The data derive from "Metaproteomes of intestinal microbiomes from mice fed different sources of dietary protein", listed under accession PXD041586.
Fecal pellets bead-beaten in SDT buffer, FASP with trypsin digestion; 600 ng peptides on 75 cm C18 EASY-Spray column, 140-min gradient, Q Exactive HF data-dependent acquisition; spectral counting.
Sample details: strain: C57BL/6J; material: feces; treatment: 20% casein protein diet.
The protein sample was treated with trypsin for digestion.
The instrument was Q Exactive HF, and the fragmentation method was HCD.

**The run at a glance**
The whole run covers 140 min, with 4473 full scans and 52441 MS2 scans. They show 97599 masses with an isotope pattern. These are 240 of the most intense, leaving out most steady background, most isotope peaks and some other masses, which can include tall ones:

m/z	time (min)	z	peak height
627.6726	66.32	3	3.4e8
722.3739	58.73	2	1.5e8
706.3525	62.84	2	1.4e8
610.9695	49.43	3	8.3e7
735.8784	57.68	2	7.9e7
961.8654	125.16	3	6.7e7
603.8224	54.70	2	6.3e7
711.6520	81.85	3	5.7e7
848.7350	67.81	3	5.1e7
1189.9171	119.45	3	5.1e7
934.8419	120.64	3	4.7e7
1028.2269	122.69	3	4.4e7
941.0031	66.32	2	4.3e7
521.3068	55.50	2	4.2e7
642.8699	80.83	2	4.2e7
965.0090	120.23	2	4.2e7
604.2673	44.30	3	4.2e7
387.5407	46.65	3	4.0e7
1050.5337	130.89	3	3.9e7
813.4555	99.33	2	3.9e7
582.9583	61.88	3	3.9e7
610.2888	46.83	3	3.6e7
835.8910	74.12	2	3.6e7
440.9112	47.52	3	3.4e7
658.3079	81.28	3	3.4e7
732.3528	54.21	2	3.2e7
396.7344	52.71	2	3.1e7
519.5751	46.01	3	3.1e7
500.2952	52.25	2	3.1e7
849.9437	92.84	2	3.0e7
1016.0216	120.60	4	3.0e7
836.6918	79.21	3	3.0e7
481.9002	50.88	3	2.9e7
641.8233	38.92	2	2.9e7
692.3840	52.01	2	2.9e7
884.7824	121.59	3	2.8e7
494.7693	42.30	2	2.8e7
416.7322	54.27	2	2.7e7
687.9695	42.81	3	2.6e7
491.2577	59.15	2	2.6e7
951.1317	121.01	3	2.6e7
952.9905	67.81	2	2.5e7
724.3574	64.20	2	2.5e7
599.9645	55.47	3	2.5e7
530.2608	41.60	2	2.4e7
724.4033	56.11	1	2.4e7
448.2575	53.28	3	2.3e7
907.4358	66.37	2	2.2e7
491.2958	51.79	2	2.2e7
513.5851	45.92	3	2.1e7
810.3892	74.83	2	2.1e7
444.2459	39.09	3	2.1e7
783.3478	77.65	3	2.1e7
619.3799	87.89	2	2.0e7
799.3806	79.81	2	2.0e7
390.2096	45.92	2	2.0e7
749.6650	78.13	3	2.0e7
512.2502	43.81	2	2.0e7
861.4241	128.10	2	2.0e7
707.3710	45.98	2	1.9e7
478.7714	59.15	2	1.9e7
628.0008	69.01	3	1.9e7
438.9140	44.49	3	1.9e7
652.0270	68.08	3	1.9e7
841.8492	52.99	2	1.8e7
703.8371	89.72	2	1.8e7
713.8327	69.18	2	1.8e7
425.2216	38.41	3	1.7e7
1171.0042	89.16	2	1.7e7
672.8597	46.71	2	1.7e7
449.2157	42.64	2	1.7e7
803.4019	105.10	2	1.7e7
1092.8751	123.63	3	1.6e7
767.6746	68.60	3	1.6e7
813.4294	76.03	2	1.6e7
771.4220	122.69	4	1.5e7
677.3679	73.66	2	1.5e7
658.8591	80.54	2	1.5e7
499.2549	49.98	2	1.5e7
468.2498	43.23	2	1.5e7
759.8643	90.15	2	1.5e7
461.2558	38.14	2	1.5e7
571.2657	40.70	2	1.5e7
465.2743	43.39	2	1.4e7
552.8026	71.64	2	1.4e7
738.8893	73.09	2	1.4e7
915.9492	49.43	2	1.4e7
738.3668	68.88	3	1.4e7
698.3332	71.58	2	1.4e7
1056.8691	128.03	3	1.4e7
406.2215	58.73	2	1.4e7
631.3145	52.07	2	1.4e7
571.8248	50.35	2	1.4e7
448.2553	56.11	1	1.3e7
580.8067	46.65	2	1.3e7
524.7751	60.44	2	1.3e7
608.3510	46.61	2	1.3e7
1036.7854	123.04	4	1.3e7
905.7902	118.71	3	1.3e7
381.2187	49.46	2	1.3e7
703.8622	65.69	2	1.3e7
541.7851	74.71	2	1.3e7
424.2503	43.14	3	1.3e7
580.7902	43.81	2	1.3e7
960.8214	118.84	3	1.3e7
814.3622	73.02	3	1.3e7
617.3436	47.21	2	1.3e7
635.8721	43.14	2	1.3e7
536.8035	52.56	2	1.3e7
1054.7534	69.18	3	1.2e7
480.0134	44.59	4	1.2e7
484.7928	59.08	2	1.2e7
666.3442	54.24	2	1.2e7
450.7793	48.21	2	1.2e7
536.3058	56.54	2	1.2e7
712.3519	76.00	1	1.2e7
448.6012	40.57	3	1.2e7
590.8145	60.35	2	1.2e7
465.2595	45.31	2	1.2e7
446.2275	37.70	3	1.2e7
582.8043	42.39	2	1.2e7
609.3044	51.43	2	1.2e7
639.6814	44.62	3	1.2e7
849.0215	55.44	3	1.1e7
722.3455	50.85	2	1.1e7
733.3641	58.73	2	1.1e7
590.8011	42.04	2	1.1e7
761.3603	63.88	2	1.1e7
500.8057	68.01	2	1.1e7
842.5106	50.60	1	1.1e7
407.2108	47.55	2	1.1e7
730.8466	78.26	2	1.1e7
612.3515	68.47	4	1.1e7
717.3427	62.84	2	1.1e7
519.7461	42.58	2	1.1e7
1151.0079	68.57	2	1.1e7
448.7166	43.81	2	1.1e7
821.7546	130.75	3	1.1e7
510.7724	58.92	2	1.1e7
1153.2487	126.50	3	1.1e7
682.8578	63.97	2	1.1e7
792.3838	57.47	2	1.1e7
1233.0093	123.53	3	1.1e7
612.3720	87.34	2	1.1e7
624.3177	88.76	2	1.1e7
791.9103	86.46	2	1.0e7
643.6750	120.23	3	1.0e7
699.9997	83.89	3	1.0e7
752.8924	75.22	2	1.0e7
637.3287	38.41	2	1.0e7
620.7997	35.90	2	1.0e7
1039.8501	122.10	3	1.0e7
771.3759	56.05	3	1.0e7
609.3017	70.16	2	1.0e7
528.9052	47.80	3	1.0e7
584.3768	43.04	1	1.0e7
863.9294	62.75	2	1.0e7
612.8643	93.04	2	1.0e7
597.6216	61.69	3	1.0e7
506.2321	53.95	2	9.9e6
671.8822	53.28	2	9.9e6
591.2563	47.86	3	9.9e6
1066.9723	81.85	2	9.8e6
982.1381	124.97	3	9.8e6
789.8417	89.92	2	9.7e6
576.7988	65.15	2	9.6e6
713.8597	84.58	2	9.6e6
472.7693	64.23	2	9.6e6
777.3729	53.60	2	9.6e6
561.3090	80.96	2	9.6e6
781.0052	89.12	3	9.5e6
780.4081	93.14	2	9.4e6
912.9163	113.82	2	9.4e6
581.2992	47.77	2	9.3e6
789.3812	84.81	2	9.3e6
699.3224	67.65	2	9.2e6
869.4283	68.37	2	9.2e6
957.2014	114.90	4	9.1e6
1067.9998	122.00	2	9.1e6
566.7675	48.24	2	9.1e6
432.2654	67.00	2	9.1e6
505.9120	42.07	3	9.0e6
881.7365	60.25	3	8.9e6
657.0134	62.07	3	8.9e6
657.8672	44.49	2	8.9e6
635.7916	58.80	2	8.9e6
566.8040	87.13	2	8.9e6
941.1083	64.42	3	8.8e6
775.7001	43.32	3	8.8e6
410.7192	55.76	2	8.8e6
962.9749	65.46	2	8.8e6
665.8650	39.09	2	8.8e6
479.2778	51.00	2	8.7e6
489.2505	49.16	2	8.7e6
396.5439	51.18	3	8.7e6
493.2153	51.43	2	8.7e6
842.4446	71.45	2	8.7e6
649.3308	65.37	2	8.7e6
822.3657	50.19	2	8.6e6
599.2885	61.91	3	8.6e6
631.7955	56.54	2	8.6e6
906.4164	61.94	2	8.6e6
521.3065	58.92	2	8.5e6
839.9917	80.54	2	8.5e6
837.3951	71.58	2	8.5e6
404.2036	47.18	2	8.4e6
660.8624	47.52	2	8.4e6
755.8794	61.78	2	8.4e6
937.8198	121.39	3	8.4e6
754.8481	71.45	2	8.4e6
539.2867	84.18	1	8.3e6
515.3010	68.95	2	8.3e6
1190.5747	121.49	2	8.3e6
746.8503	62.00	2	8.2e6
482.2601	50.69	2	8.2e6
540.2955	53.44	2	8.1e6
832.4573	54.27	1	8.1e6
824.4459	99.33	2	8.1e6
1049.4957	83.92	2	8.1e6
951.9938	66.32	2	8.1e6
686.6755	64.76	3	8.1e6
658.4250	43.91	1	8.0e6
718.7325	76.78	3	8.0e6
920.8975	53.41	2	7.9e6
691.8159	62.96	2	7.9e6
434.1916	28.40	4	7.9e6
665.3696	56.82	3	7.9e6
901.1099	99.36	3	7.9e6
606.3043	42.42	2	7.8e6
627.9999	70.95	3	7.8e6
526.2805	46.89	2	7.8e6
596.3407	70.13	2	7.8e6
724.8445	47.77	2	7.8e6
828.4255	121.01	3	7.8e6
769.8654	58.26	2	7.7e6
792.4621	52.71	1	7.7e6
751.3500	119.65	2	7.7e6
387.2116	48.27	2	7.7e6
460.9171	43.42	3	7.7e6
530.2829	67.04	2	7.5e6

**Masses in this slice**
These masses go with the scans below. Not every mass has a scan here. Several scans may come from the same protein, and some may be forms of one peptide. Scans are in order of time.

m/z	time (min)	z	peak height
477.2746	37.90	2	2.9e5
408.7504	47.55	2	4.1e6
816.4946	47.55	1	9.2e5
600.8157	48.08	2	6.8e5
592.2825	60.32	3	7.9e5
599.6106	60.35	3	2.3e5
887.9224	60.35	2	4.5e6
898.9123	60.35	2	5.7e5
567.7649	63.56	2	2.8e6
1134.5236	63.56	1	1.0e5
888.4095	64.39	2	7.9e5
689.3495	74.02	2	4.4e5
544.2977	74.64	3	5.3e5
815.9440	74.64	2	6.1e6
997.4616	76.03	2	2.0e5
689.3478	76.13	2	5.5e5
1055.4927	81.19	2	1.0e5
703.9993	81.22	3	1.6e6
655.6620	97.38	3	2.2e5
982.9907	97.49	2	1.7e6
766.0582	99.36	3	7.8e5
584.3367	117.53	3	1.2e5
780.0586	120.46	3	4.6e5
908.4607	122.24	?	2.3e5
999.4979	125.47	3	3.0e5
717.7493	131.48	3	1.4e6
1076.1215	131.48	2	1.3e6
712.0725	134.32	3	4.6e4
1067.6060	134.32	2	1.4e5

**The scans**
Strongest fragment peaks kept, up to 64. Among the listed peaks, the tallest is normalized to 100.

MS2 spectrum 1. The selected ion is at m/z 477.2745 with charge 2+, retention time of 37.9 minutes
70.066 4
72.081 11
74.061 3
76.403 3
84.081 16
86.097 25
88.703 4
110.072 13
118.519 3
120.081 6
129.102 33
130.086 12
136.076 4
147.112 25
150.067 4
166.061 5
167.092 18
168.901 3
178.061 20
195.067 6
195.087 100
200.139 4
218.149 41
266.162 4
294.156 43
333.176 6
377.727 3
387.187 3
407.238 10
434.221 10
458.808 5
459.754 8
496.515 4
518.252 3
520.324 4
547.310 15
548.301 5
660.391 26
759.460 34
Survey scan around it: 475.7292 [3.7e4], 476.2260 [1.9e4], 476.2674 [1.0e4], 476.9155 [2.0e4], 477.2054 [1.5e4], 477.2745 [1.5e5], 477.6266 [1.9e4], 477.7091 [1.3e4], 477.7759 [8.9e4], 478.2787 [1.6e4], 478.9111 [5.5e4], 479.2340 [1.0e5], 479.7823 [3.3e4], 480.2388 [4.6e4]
Labelled peaks:
y1 +K	147.112
y2 +A	218.149
y3 +D	333.176
y4 +T	434.221
y5 +L	547.310
y6 +I	660.391
y7 +V	759.460
b2 +GH	195.087
b3 +V	294.156
b4 +I	407.238
b5 +L	520.324
y1-H2O	129.102
y1-NH3	130.086
y2-H2O	200.139
a2	167.092
a3	266.162
immonium V	72.081
immonium T	74.061
immonium K-NH3	84.081
immonium L/I	86.097
immonium H	110.072
Possible sequences: {"GHVILTDAK": "firm"}

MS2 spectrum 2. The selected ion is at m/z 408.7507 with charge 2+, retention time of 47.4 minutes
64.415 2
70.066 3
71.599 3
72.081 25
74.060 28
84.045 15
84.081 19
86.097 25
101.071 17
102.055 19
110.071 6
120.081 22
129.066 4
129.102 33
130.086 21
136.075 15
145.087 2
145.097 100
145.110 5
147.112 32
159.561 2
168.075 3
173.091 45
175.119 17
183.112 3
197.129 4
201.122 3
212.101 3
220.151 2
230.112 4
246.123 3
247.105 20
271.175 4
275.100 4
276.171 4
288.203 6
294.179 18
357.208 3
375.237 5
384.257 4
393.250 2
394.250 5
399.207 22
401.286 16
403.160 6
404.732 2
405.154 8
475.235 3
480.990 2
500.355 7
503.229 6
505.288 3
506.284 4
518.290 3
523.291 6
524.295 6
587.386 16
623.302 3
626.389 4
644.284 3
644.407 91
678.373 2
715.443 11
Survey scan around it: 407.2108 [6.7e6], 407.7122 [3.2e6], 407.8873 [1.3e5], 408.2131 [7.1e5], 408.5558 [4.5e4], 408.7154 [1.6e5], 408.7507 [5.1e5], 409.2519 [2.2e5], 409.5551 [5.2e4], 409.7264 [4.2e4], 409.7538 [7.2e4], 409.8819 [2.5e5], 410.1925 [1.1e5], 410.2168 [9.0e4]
Labelled peaks:
y1 +R	175.119
y2 +L	288.203
y3 +L	401.286
y4 +V	500.355
y5 +S	587.386
y6 +G	644.407
y7 +A	715.443
b2 +TA	173.091
b3 +G	230.112
y2-NH3	271.175
y3-NH3	384.257
b3-H2O	212.101
a1	74.060
a2	145.097
int. AG-CO	101.071
int. AG	129.066
immonium V	72.081
immonium L/I	86.097
Possible sequences: {"TAGSVLLR": "firm"}

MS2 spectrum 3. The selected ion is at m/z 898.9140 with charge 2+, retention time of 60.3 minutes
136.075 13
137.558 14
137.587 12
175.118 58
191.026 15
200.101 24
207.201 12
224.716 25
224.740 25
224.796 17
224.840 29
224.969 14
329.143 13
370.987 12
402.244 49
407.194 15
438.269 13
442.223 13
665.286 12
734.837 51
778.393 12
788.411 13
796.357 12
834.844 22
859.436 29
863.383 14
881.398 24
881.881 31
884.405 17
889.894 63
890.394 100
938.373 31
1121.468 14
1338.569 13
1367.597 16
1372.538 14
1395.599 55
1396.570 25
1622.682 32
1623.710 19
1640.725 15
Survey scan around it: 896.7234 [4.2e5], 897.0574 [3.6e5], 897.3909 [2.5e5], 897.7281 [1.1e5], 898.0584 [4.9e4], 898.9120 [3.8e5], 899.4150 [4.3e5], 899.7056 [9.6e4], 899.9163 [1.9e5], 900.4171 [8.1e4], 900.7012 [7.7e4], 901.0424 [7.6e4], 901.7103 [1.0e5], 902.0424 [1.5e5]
Labelled peaks:
y1 +R	175.118
y3 +VQ	402.244
y6 +WAE	788.411
y7 +A	859.436
y13^2	734.837
y15^2 +QE	863.383
b2 +AQ	200.101
b3 +E	329.143
b4 +I	442.223
b9	938.373
b15	1622.682
y12-NH3	1338.569
precursor-H2O^2	889.894
precursor-NH3^2	890.394
Possible sequences: {"AQEINSGSEAWAEVQR + a sodium ion in place of a proton (+21.982 Da) (site open)": "good"}

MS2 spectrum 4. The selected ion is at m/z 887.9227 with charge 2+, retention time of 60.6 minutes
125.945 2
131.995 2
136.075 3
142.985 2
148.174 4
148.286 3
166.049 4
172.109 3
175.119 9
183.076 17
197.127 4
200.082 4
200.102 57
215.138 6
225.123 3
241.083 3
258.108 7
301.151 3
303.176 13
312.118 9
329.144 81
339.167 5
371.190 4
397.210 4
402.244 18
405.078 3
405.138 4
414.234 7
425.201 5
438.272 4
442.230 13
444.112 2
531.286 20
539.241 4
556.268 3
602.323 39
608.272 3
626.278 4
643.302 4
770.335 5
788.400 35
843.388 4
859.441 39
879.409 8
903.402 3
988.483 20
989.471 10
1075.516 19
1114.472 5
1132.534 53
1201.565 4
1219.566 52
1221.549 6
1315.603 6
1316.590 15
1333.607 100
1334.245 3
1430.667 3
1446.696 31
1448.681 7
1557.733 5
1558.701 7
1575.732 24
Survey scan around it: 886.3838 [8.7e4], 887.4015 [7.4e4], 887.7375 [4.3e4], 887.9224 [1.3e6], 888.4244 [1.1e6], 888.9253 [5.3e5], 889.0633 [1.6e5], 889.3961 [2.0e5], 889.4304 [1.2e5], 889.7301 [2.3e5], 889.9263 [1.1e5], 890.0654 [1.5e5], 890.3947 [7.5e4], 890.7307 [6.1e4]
Against scan 3, this peptide measures about 21.98 Da lighter. The peaks in common include that scan's b2, b3, b4, y1, y3, y6 and y7.
Labelled peaks:
y1 +R	175.119
y2 +Q	303.176
y3 +V	402.244
y4 +E	531.286
y5 +A	602.323
y6 +W	788.400
y7 +A	859.441
y8 +E	988.483
y9 +S	1075.516
y10 +G	1132.534
y11 +S	1219.566
y12 +N	1333.607
y13 +I	1446.696
y14 +E	1575.732
b2 +AQ	200.102
b3 +E	329.144
b4 +I	442.230
b5 +N	556.268
b6 +S	643.302
y11-H2O	1201.565
y12-H2O	1315.603
y12-NH3	1316.590
y14-H2O	1557.733
y14-NH3	1558.701
y15-H2O^2	843.388
b2-NH3	183.076
b3-NH3	312.118
b4-NH3	425.201
b5-NH3	539.241
b6-NH3	626.278
b8-NH3	770.335
a2	172.109
a3	301.151
a4	414.234
precursor-NH3^2	879.409
int. QE	258.108
int. QEI	371.190
Possible sequences: {"AQEINSGSEAWAEVQR": "firm"}

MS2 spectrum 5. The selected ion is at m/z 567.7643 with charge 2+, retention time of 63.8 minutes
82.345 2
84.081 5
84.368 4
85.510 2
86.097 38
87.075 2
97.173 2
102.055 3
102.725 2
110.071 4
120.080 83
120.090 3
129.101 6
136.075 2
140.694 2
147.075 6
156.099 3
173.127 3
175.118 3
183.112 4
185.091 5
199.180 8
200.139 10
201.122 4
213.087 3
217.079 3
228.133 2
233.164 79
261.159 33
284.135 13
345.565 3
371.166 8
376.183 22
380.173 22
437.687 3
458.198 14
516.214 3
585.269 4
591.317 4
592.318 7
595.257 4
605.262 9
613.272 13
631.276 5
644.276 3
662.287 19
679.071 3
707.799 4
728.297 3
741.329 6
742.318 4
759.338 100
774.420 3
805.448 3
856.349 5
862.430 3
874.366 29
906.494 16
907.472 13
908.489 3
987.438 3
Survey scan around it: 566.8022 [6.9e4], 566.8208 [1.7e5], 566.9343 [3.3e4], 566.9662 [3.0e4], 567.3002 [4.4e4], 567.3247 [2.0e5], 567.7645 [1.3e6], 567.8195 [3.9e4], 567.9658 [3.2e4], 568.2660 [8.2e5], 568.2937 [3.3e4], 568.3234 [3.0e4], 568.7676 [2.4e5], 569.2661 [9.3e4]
Labelled peaks:
y1 +Q	147.075
y2 +H	284.135
y3 +S	371.166
y4 +S	458.198
y5 +F	605.262
y6 +G	662.287
y7 +P	759.338
y7^2	380.173
y8 +D	874.366
y8^2	437.687
y9 +L	987.438
b2 +FL	261.159
b3 +D	376.183
y6-H2O	644.276
y7-H2O	741.329
y7-NH3	742.318
y8-H2O	856.349
a2	233.164
int. DP-CO	185.091
int. DP	213.087
int. PGFSSH	613.272
immonium L/I	86.097
immonium H	110.071
immonium F	120.080
Possible sequences: {"FLDPGFSSHQ": "firm"}

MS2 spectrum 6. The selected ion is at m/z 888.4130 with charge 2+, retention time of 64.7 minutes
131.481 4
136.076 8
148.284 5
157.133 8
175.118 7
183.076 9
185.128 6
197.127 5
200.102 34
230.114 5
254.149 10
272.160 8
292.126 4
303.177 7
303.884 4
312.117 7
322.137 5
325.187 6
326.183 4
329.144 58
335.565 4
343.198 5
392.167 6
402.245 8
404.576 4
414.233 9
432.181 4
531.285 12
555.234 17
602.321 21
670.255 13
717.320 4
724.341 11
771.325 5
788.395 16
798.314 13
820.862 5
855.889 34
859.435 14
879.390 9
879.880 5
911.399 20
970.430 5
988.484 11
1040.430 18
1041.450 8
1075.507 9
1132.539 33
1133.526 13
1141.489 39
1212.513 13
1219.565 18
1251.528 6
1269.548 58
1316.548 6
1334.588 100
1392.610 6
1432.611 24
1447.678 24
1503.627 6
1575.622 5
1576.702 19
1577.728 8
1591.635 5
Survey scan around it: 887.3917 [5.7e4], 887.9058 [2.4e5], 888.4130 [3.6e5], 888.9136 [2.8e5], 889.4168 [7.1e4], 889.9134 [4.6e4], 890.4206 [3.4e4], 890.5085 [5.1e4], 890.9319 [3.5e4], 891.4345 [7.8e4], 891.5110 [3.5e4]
Against scan 4, the neutral mass is about 0.98 Da heavier. The peaks in common include that scan's y4, y5, y6, y7, y8, y9, y10 and y11. Moved by the same mass: that scan's y12 to 1334.588, y13 to 1447.678, y14 to 1576.702.
Labelled peaks:
y1 +R	175.118
y2 +Q	303.177
y3 +V	402.245
y4 +E	531.285
y5 +A	602.321
y6 +W	788.395
y7 +A	859.435
y8 +E	988.484
y9 +S	1075.507
y10 +G	1132.539
y11 +S	1219.565
y12 +N[Deamidated]	1334.588
y13 +I	1447.678
y13^2	724.341
y14 +E	1576.702
b2 +AQ	200.102
b3 +E	329.144
b2-NH3	183.076
b3-NH3	312.117
b8-NH3	771.325
Possible sequences: {"AQEIN[Deamidated]SGSEAWAEVQR": "firm"}

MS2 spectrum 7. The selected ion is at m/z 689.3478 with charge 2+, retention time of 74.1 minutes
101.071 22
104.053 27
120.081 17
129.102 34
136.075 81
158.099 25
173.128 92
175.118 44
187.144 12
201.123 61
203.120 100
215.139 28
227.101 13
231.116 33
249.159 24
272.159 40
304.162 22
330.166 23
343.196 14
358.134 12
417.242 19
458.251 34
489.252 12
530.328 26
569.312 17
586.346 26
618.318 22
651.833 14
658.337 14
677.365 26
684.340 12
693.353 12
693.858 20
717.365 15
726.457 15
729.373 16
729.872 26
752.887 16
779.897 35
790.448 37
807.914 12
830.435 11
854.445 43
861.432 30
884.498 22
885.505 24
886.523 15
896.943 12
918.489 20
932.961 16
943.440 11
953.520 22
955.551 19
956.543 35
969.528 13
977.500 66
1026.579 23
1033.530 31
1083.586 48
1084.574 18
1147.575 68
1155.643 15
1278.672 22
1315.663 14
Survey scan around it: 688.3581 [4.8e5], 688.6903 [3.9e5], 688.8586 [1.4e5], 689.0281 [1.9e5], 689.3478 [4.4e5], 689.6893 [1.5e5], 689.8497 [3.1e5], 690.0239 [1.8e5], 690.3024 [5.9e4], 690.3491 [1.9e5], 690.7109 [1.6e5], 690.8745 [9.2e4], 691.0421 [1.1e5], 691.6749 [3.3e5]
Labelled peaks:
y1 +R	175.118
y2 +E	304.162
y3 +L	417.242
y4 +L	530.328
y5 +M[Oxidation]	677.365
y6 +L	790.448
y8 +DQ	1033.530
y9 +N	1147.575
b2 +MV	231.116
y8-CH4SO	969.528
b8-H2O	943.440
a2	203.120
int. NDQ	358.134
immonium Q	101.071
immonium M	104.053
Possible sequences: {"MVNDQLM[Oxidation]LLER": "firm"}
Probable second peptide in the scan: SLAAYTAAC[Carbamidomethyl]QAAGAAVKPWR, 3+, precursor 688.36. Ions: b2 201.123, b3 272.159, b4 343.196, y3 458.251, y4 586.346, y9 955.551, y10 1026.579

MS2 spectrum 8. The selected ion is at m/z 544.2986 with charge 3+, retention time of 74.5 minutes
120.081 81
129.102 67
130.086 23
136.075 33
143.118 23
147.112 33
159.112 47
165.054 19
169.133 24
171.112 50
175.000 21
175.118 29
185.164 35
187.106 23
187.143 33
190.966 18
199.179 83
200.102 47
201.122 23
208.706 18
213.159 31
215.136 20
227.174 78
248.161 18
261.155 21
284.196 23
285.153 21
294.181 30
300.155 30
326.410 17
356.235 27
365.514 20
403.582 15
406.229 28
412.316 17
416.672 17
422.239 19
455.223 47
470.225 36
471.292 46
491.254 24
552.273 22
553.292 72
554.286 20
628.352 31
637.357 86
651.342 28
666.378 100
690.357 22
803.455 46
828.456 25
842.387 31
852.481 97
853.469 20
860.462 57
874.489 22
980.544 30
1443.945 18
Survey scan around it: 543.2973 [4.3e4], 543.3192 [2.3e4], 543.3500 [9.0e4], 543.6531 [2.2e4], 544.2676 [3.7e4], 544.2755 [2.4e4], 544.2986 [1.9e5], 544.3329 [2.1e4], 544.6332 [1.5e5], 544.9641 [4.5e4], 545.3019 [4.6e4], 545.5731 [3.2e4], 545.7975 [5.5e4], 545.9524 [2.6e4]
Labelled peaks:
y1 +K	147.112
y2 +T	248.161
y4 +SA	406.229
y5 +F	553.292
y6 +I	666.378
y8 +SV	852.481
y9 +Q	980.544
y12^2 +PPV	637.357
b2 +AQ	200.102
b5 +GTP	455.223
b6 +P	552.273
b7 +V	651.342
y1-H2O	129.102
y1-NH3	130.086
y12-H2O^2	628.352
int. PPV	294.181
int. PPVQ	422.239
immonium F	120.081
Possible sequences: {"AQGTPPVQSVIFSATK": "firm"}

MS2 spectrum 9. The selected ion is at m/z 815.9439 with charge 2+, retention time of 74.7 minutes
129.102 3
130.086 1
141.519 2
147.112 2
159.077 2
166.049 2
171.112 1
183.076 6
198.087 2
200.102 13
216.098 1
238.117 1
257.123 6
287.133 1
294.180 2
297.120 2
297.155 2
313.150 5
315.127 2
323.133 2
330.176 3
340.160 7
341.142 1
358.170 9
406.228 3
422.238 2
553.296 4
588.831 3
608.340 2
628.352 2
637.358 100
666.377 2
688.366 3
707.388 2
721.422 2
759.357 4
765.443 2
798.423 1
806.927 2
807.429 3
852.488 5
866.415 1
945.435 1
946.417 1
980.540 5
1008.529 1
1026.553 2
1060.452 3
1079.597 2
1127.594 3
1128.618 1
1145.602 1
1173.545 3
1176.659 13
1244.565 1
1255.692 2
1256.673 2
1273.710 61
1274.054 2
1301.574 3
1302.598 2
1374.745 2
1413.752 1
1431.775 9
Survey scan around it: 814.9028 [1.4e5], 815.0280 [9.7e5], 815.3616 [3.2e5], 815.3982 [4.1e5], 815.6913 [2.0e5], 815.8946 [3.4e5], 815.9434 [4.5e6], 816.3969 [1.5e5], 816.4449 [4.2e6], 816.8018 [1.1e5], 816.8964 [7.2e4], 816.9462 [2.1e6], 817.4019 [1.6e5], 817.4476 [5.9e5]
Same neutral mass as scan 8, in a different charge state and at about the same time. Recurring here: scan 8's b2, y1, y4, y5, y6, y8, y9 and y12^2.
Labelled peaks:
y1 +K	147.112
y4 +SAT	406.228
y5 +F	553.296
y6 +I	666.377
y7 +V	765.443
y8 +S	852.488
y9 +Q	980.540
y10 +V	1079.597
y11 +P	1176.659
y11^2	588.831
y12 +P	1273.710
y12^2	637.358
y13 +T	1374.745
y14 +G	1431.775
b2 +AQ	200.102
b3 +G	257.123
b4 +T	358.170
y1-H2O	129.102
y1-NH3	130.086
y12-H2O	1255.692
y12-NH3	1256.673
y12-H2O^2	628.352
y14-H2O	1413.752
y14-H2O^2	707.388
b2-NH3	183.076
b4-H2O	340.160
b4-NH3	341.142
a4	330.176
precursor-H2O^2	806.927
precursor-NH3^2	807.429
int. GT	159.077
int. QS-H2O	198.087
int. QS	216.098
int. QGT	287.133
int. PPV	294.180
int. PPVQ	422.238
int. PPVQSV	608.340
Possible sequences: {"AQGTPPVQSVIFSATK": "firm"}

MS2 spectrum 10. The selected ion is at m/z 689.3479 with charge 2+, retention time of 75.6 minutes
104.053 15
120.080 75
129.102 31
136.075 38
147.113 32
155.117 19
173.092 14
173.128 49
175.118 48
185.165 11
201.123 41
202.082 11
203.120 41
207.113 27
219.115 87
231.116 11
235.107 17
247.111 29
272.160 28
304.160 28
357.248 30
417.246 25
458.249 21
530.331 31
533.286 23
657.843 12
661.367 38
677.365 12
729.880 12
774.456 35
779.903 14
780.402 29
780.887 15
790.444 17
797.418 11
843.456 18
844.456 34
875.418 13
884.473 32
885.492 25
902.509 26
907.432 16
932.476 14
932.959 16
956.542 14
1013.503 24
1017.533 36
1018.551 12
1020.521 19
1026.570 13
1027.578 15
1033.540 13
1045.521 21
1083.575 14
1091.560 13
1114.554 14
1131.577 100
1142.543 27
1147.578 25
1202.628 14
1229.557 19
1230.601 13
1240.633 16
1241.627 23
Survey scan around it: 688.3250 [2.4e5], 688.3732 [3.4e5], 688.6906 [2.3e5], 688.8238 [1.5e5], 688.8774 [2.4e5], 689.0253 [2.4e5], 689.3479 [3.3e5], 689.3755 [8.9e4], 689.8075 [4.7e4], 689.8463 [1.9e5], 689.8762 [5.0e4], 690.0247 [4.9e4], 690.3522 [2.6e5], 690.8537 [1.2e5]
The same precursor as scan 7, but 2 min later. A modification may sit on another residue here, which would move the fragments between the two sites. The peaks in common include that scan's y1, y2, y3 and y4.
Labelled peaks:
y1 +R	175.118
y2 +E	304.160
y3 +L	417.246
y4 +L	530.331
y5 +M	661.367
y6 +L	774.456
y7 +Q	902.509
y8 +D	1017.533
y9 +N	1131.577
b2 +M[Oxidation]V	247.111
y7-NH3	885.492
y9-NH3	1114.554
a2	219.115
immonium M	104.053
Possible sequences: {"M[Oxidation]VNDQLMLLER": "firm"}

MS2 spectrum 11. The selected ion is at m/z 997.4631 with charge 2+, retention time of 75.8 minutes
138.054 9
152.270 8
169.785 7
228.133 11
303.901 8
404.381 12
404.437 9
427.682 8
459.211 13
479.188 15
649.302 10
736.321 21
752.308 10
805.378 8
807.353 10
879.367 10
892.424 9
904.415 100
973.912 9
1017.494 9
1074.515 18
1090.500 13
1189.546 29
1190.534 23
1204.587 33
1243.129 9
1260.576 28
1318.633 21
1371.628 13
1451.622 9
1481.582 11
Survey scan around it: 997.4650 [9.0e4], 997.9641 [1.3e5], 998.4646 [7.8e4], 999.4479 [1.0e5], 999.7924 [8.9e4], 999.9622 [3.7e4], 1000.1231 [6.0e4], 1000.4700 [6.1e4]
Labelled peaks:
y4	479.188
y6 +GI	649.302
y7 +S	736.321
y8 +A	807.353
y9 +P	904.415
y10 +I	1017.494
y11 +G	1074.515
y12 +N[Deamidated]	1189.546
y13 +A	1260.576
b4	459.211
b7 +FQA	805.378
b10 +N[Deamidated]GI	1090.500
y14-NH3	1371.628
Possible sequences: {"LTDEFQAN[Deamidated]GIPASGIC[Carbamidomethyl]DGK": "firm"}

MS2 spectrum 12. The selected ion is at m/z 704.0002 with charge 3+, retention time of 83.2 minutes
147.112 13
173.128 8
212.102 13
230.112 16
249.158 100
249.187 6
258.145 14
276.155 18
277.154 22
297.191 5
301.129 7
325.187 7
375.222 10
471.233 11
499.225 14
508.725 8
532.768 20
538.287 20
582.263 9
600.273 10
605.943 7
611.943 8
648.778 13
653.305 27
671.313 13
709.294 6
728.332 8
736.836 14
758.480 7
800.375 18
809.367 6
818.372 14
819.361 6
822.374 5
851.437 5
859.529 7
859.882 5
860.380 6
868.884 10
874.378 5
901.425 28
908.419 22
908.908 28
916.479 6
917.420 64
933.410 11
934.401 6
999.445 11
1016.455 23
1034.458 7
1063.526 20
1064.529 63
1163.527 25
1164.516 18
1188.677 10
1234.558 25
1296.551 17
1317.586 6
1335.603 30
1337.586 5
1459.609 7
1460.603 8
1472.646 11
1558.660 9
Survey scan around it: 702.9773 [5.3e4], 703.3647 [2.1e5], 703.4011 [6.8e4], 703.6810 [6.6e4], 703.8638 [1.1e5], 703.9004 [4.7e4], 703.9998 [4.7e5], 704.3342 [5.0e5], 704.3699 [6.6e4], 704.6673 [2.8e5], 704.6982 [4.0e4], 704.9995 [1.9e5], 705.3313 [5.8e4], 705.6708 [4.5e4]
Labelled peaks:
y1 +K	147.112
y2 +E	276.155
y3 +V	375.222
y4 +Y	538.287
y5 +D	653.305
y6 +F	800.375
y7 +T	901.425
y8 +D	1016.455
y8^2	508.725
y9 +F	1163.527
y9^2	582.263
y10 +A	1234.558
y11 +T	1335.603
y12 +H	1472.646
y12^2	736.836
y13^2 +Y	818.372
y14^2 +T	868.884
y15^2 +P	917.420
y15^3	611.943
b2 +IY	277.154
y2-H2O	258.145
y8-NH3	999.445
y11-H2O	1317.586
y12-NH3^2	728.332
y13-H2O^2	809.367
y14-H2O^2	859.882
y14-NH3^2	860.380
y15-H2O^2	908.419
b15-H2O^2	908.908
a2	249.158
int. YH	301.129
int. PTYH	499.225
int. PTYHT	600.273
int. PTYHTA	671.313
Possible sequences: {"IYPTYHTAFDTFDYVEK": "firm"}

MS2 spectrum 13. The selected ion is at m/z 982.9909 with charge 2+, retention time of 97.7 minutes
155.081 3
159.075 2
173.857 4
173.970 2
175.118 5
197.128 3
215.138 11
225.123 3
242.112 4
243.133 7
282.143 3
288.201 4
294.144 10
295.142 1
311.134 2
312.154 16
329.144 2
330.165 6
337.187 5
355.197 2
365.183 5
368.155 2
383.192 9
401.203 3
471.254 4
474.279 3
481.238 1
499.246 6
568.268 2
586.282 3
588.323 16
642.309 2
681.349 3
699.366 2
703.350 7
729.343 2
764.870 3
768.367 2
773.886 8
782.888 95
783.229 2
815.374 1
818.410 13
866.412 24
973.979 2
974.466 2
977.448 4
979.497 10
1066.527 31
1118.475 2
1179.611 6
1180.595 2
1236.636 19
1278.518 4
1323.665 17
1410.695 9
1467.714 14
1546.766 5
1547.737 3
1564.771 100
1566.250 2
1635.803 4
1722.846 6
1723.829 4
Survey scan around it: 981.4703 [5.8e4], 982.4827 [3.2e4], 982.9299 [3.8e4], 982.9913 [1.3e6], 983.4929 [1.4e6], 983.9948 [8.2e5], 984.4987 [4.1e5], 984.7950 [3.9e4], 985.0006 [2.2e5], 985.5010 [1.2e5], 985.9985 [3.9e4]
Labelled peaks:
y1 +R	175.118
y2 +I	288.201
y3 +W	474.279
y4 +N	588.323
y5 +D	703.350
y6 +Y	866.412
y7 +I	979.497
y8 +S	1066.527
y9 +L	1179.611
y10 +G	1236.636
y11 +S	1323.665
y12 +S	1410.695
y13 +G	1467.714
y14 +P	1564.771
y14^2	782.888
y15 +A	1635.803
y15^2	818.410
y16 +S	1722.846
b2 +EI	243.133
b3 +S	330.165
b4 +A	401.203
b7 +PGS	642.309
b8 +S	729.343
y14-H2O	1546.766
y14-NH3	1547.737
y14-H2O^2	773.886
b2-H2O	225.123
b3-H2O	312.154
b4-H2O	383.192
a2	215.138
precursor-H2O^2	973.979
precursor-NH3^2	974.466
int. PG	155.081
int. SA	159.075
int. PGS	242.112
int. PGSS	329.144
int. PGSSGL	499.246
Possible sequences: {"EISAPGSSGLSIYDNWIR": "firm"}

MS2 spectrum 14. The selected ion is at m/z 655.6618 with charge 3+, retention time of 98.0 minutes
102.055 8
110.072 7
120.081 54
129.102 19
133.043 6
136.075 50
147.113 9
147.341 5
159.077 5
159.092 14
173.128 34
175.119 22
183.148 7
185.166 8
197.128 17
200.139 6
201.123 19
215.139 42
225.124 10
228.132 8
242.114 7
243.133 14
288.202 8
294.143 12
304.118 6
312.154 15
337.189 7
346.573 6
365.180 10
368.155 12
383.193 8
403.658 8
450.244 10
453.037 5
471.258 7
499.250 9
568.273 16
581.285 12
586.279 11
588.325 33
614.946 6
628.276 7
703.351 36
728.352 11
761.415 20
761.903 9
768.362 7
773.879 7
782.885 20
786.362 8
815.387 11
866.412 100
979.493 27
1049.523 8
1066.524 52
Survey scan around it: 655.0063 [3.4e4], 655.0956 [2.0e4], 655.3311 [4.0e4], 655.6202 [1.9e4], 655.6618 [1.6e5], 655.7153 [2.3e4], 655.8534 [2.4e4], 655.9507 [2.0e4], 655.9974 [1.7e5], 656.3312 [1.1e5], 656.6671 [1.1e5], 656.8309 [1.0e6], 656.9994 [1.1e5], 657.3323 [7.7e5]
Same neutral mass as scan 13, in a different charge state and at about the same time. Recurring here: scan 13's y1, y2, y4, y5, y6, y7, y8 and y14^2.
Labelled peaks:
y1 +R	175.119
y2 +I	288.202
y4 +NW	588.325
y5 +D	703.351
y6 +Y	866.412
y7 +I	979.493
y8 +S	1066.524
y14^2	782.885
b2 +EI	243.133
b9	786.362
y14-H2O^2	773.879
b2-H2O	225.124
b3-H2O	312.154
b4-H2O	383.193
a1	102.055
a2	215.139
int. SA	159.077
int. IS-CO	173.128
int. IS	201.123
int. PGS	242.114
int. PGSSGL	499.250
immonium Y	136.075
immonium W	159.092
Possible sequences: {"EISAPGSSGLSIYDNWIR": "firm"}

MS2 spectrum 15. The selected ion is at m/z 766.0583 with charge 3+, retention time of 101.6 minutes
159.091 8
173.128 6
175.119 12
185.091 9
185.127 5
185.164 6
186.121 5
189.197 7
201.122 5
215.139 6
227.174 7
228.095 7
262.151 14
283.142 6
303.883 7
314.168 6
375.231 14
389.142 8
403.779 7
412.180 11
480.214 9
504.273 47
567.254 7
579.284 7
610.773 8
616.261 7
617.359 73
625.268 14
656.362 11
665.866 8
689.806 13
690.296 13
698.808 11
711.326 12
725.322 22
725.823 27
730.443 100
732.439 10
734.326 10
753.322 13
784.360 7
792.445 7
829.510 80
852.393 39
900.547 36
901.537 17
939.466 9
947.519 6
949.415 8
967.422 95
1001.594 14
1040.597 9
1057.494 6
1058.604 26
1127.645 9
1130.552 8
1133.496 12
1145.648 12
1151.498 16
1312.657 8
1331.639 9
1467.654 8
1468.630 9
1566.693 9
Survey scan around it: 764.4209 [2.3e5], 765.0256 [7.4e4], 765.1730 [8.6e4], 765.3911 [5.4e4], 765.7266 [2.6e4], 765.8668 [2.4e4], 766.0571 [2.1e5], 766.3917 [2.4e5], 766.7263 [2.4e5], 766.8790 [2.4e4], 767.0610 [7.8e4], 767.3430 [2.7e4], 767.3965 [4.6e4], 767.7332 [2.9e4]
Labelled peaks:
y1 +R	175.119
y2 +S	262.151
y3 +I	375.231
y4 +E	504.273
y5 +L	617.359
y6 +L	730.443
y7 +V	829.510
y8 +A	900.547
y9 +T	1001.594
y10 +G	1058.604
y11 +S	1145.648
b3 +DSW	389.142
b5 +VH	625.268
b7 +GA	753.322
b8 +V	852.393
b9 +D	967.422
b11 +PS	1151.498
b14^2 +SGT	698.808
b15 +A	1467.654
b15^2	734.326
b16 +V	1566.693
y10-H2O	1040.597
y11-H2O	1127.645
y13-H2O^2	656.362
b9-H2O	949.415
b11-H2O	1133.496
b11-H2O^2	567.254
b12-H2O^2	610.773
b14-H2O^2	689.806
b15-H2O^2	725.322
int. IS-CO	173.128
int. PS	185.091
int. IS	201.122
int. LL	227.174
immonium W	159.091
b15-H2O^2 isotope	725.823
Possible sequences: {"DSWVHGAVDPSSGTAVLLEISR": "firm"}

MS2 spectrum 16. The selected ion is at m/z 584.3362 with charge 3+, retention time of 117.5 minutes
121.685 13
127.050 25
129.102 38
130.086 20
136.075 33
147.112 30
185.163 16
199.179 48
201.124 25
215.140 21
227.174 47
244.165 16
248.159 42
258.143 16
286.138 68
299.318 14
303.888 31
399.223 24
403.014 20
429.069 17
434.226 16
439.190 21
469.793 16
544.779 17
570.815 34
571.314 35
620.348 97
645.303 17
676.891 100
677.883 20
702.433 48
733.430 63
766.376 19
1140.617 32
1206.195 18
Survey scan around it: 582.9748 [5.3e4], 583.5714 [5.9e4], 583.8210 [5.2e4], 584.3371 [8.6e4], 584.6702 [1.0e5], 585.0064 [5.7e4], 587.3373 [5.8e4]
Labelled peaks:
y1 +K	147.112
y2 +T	248.159
y6	702.433
y10	1140.617
y10^2	570.815
y11^2 +V	620.348
y12^2 +L	676.891
y13^2 +L	733.430
b3 +GDI	286.138
b4 +L	399.223
y1-H2O	129.102
y1-NH3	130.086
a3	258.143
int. IL-CO	199.179
int. LT	215.140
int. IL	227.174
int. VSDH	439.190
y10^2 isotope	571.314
Possible sequences: {"GDILLVSDHVVELLTK": "firm"}

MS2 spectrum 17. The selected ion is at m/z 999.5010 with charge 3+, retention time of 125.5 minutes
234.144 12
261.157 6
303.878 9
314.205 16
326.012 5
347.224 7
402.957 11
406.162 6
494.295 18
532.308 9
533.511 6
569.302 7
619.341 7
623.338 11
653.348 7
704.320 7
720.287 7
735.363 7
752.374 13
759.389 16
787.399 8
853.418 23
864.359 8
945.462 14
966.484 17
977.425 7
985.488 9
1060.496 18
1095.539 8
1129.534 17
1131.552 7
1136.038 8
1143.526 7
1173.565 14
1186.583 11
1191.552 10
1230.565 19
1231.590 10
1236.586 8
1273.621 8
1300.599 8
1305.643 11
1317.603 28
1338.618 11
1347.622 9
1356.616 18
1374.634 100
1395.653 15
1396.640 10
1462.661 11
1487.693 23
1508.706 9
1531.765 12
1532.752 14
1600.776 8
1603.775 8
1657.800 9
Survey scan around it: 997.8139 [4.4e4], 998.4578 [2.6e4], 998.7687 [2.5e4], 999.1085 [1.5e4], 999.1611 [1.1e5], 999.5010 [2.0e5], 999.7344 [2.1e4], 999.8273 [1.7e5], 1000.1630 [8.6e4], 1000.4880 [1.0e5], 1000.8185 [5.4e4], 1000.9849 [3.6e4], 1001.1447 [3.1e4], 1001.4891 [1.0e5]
Labelled peaks:
y2 +SK	234.144
y3 +L	347.224
y4 +F	494.295
y5 +E	623.338
y6 +E	752.374
y7 +T	853.418
y9 +EF	1129.534
y10 +T	1230.565
y11 +S	1317.603
y12 +G	1374.634
y13 +I	1487.693
y14 +L	1600.776
y15 +G	1657.800
b3 +SII	314.205
b5 +FA	532.308
b6 +S	619.341
b11	1191.552
b12 +F	1338.618
b13 +G	1395.653
b14 +L	1508.706
y6-NH3	735.363
y11-NH3	1300.599
y12-H2O	1356.616
b7-H2O	787.399
b11-H2O	1173.565
b15-H2O	1603.775
int. IF	261.157
Possible sequences: {"SIIFASWGAEEFGLIGSTEFTEEFLSK with an M+1 precursor": "good"}

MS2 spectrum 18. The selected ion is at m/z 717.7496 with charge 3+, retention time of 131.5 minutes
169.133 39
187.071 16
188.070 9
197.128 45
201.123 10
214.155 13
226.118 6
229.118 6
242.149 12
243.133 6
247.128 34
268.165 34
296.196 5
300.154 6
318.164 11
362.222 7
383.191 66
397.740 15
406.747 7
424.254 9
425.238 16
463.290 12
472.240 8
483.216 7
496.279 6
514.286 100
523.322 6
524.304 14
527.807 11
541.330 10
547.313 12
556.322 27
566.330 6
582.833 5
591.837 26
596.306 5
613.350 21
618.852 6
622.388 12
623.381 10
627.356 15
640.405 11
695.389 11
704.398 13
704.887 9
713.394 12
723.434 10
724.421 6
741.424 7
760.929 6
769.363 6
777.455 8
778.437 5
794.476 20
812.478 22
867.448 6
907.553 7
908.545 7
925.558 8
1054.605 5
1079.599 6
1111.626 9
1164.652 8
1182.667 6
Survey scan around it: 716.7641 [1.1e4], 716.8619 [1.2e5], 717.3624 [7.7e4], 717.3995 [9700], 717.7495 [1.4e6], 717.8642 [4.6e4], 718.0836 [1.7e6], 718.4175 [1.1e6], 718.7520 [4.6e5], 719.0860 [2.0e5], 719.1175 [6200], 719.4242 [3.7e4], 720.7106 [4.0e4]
Labelled peaks:
y2 +DL	247.128
y3 +A	318.164
y5 +PV	514.286
y6 +V	613.350
b2 +QL	242.149
b5 +SIV	541.330
b6 +V	640.405
b8 +TA	812.478
b9 +L	925.558
b10 +E	1054.605
b11 +G	1111.626
b12 +A	1182.667
y2-H2O	229.118
y3-H2O	300.154
y5-H2O	496.279
y12-H2O	1079.599
b4-H2O	424.254
b4-NH3	425.238
b5-H2O	523.322
b5-NH3	524.304
b6-H2O	622.388
b6-NH3	623.381
b7-H2O	723.434
b7-NH3	724.421
b8-H2O	794.476
b9-H2O	907.553
b9-NH3	908.545
b12-H2O	1164.652
a2	214.155
int. VP-CO	169.133
int. EG	187.071
int. VP	197.128
int. LS	201.123
int. LE	243.133
int. PVA	268.165
int. VPV	296.196
int. PVAD	383.191
Possible sequences: {"QLSIVVTALEGAAATLVPVADL": "firm"}

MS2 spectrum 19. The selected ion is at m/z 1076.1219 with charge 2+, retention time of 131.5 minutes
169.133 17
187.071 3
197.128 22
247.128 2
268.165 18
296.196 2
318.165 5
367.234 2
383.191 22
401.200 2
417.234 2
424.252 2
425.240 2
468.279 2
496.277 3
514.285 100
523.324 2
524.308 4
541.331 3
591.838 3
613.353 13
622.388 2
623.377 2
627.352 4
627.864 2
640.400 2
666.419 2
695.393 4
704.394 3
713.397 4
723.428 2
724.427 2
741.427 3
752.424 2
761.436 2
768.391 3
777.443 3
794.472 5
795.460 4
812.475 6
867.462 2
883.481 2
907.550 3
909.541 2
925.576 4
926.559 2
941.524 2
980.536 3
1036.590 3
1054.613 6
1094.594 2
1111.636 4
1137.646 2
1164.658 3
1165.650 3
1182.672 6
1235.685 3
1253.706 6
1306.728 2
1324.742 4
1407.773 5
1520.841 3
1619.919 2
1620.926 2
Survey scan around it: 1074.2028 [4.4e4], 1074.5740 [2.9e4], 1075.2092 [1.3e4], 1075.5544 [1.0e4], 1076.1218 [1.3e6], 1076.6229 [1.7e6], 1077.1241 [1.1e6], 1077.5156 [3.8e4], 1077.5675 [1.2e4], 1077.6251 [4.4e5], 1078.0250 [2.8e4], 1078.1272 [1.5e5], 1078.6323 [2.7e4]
The same neutral mass as scan 18, at another charge and at about the same time. Recurring here: that scan's b9, b10, b11, b12, y2, y3, y5 and y6.
Labelled peaks:
y2 +DL	247.128
y3 +A	318.165
y4 +V	417.234
y5 +P	514.285
y6 +V	613.353
b5	541.331
b6 +V	640.400
b9 +TAL	925.576
b10 +E	1054.613
b11 +G	1111.636
b12 +A	1182.672
b13 +A	1253.706
b14 +A	1324.742
y5-H2O	496.277
b4-H2O	424.252
b4-NH3	425.240
b5-H2O	523.324
b5-NH3	524.308
b6-H2O	622.388
b6-NH3	623.377
b7-NH3	724.427
b8-H2O	794.472
b8-NH3	795.460
b9-H2O	907.550
b12-H2O	1164.658
b12-NH3	1165.650
b13-H2O	1235.685
b14-H2O	1306.728
b15-H2O	1407.773
b17-H2O	1619.919
b17-NH3	1620.926
int. VP-CO	169.133
int. EG	187.071
int. VP	197.128
int. PVA	268.165
int. VPV	296.196
int. VPVA	367.234
int. PVAD	383.191
Possible sequences: {"QLSIVVTALEGAAATLVPVADL": "firm"}

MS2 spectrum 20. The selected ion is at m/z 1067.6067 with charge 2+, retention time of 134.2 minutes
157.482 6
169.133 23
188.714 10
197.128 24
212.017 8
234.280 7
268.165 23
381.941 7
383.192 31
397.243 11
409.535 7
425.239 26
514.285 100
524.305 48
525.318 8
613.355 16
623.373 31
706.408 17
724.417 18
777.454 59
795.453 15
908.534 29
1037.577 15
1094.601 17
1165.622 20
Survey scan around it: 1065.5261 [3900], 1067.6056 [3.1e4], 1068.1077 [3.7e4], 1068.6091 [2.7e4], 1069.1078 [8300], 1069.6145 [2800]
Relative to scan 18, this peptide measures about 17.03 Da lighter. Recurring here: that scan's y5 and y6. Shifted by that mass: scan 18's b5 to 524.305, b6 to 623.373, b8 to 795.453, b9 to 908.534, b10 to 1037.577.
Labelled peaks:
y5	514.285
y6 +V	613.355
b4	425.239
b5 +V	524.305
b6 +V	623.373
b7 +T	724.417
b8 +A	795.453
b9 +L	908.534
b10 +E	1037.577
b11 +G	1094.601
b12 +A	1165.622
b7-H2O	706.408
b8-H2O	777.454
a2	197.128
a4	397.243
int. PVA	268.165
int. PVAD	383.192
Possible sequences: {"[Gln->pyro-Glu]-QLSIVVTALEGAAATLVPVADL": "good"}

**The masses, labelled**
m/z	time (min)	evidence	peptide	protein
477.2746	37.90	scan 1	GHVILTDAK	Myo1a
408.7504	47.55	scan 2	TAGSVLLR	Naaladl1
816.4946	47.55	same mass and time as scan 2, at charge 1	TAGSVLLR	Naaladl1
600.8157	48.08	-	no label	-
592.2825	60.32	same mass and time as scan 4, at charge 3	AQEINSGSEAWAEVQR	Naaladl1
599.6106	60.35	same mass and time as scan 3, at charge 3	AQEINSGSEAWAEVQR and a sodium ion in place of a proton (+21.982 Da), position not fixed by the fragments	Naaladl1
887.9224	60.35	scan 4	AQEINSGSEAWAEVQR	Naaladl1
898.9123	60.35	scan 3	AQEINSGSEAWAEVQR with a sodium ion in place of a proton (+21.982 Da); the site is not settled	Naaladl1
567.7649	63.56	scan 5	FLDPGFSSHQ	Naaladl1
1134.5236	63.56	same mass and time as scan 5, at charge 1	FLDPGFSSHQ	Naaladl1
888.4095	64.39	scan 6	AQEIN[Deamidated]SGSEAWAEVQR	Naaladl1
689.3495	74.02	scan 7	MVNDQLM[Oxidation]LLER	Naaladl1
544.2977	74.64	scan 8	AQGTPPVQSVIFSATK	Naaladl1
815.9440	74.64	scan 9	AQGTPPVQSVIFSATK	Naaladl1
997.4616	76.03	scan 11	LTDEFQAN[Deamidated]GIPASGIC[Carbamidomethyl]DGK	Myo1a
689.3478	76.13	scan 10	M[Oxidation]VNDQLMLLER	Naaladl1
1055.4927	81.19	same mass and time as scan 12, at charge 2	IYPTYHTAFDTFDYVEK	Naaladl1
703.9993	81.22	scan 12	IYPTYHTAFDTFDYVEK	Naaladl1
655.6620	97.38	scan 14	EISAPGSSGLSIYDNWIR	Naaladl1
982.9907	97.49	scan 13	EISAPGSSGLSIYDNWIR	Naaladl1
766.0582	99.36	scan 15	DSWVHGAVDPSSGTAVLLEISR	Naaladl1
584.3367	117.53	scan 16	GDILLVSDHVVELLTK	Myo1a
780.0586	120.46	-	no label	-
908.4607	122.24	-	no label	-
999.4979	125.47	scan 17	SIIFASWGAEEFGLIGSTEFTEEFLSK with an M+1 precursor	Naaladl1
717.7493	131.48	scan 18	QLSIVVTALEGAAATLVPVADL	Naaladl1
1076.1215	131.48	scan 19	QLSIVVTALEGAAATLVPVADL	Naaladl1
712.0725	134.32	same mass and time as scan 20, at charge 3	[Gln->pyro-Glu]-QLSIVVTALEGAAATLVPVADL	Naaladl1
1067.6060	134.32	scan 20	[Gln->pyro-Glu]-QLSIVVTALEGAAATLVPVADL	Naaladl1

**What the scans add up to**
- Scans 1, 11 and 16: 3 peptides of Unconventional myosin-Ia (Myo1a, O88329, Mus musculus). These scans cover residues 279-297, 919-927 and 967-982 of its 1043 residues.
- Scans 2, 3, 4, 5, 6, 7, 8, 9, 10, 12, 13, 14, 15, 17, 18, 19 and 20: 10 peptides of Aminopeptidase NAALADL1 (Naaladl1, Q7M758, Mus musculus). These scans cover residues 375-396, 412-438, 461-494, 545-571, 576-583, 659-669 and 708-745 of its 745 residues.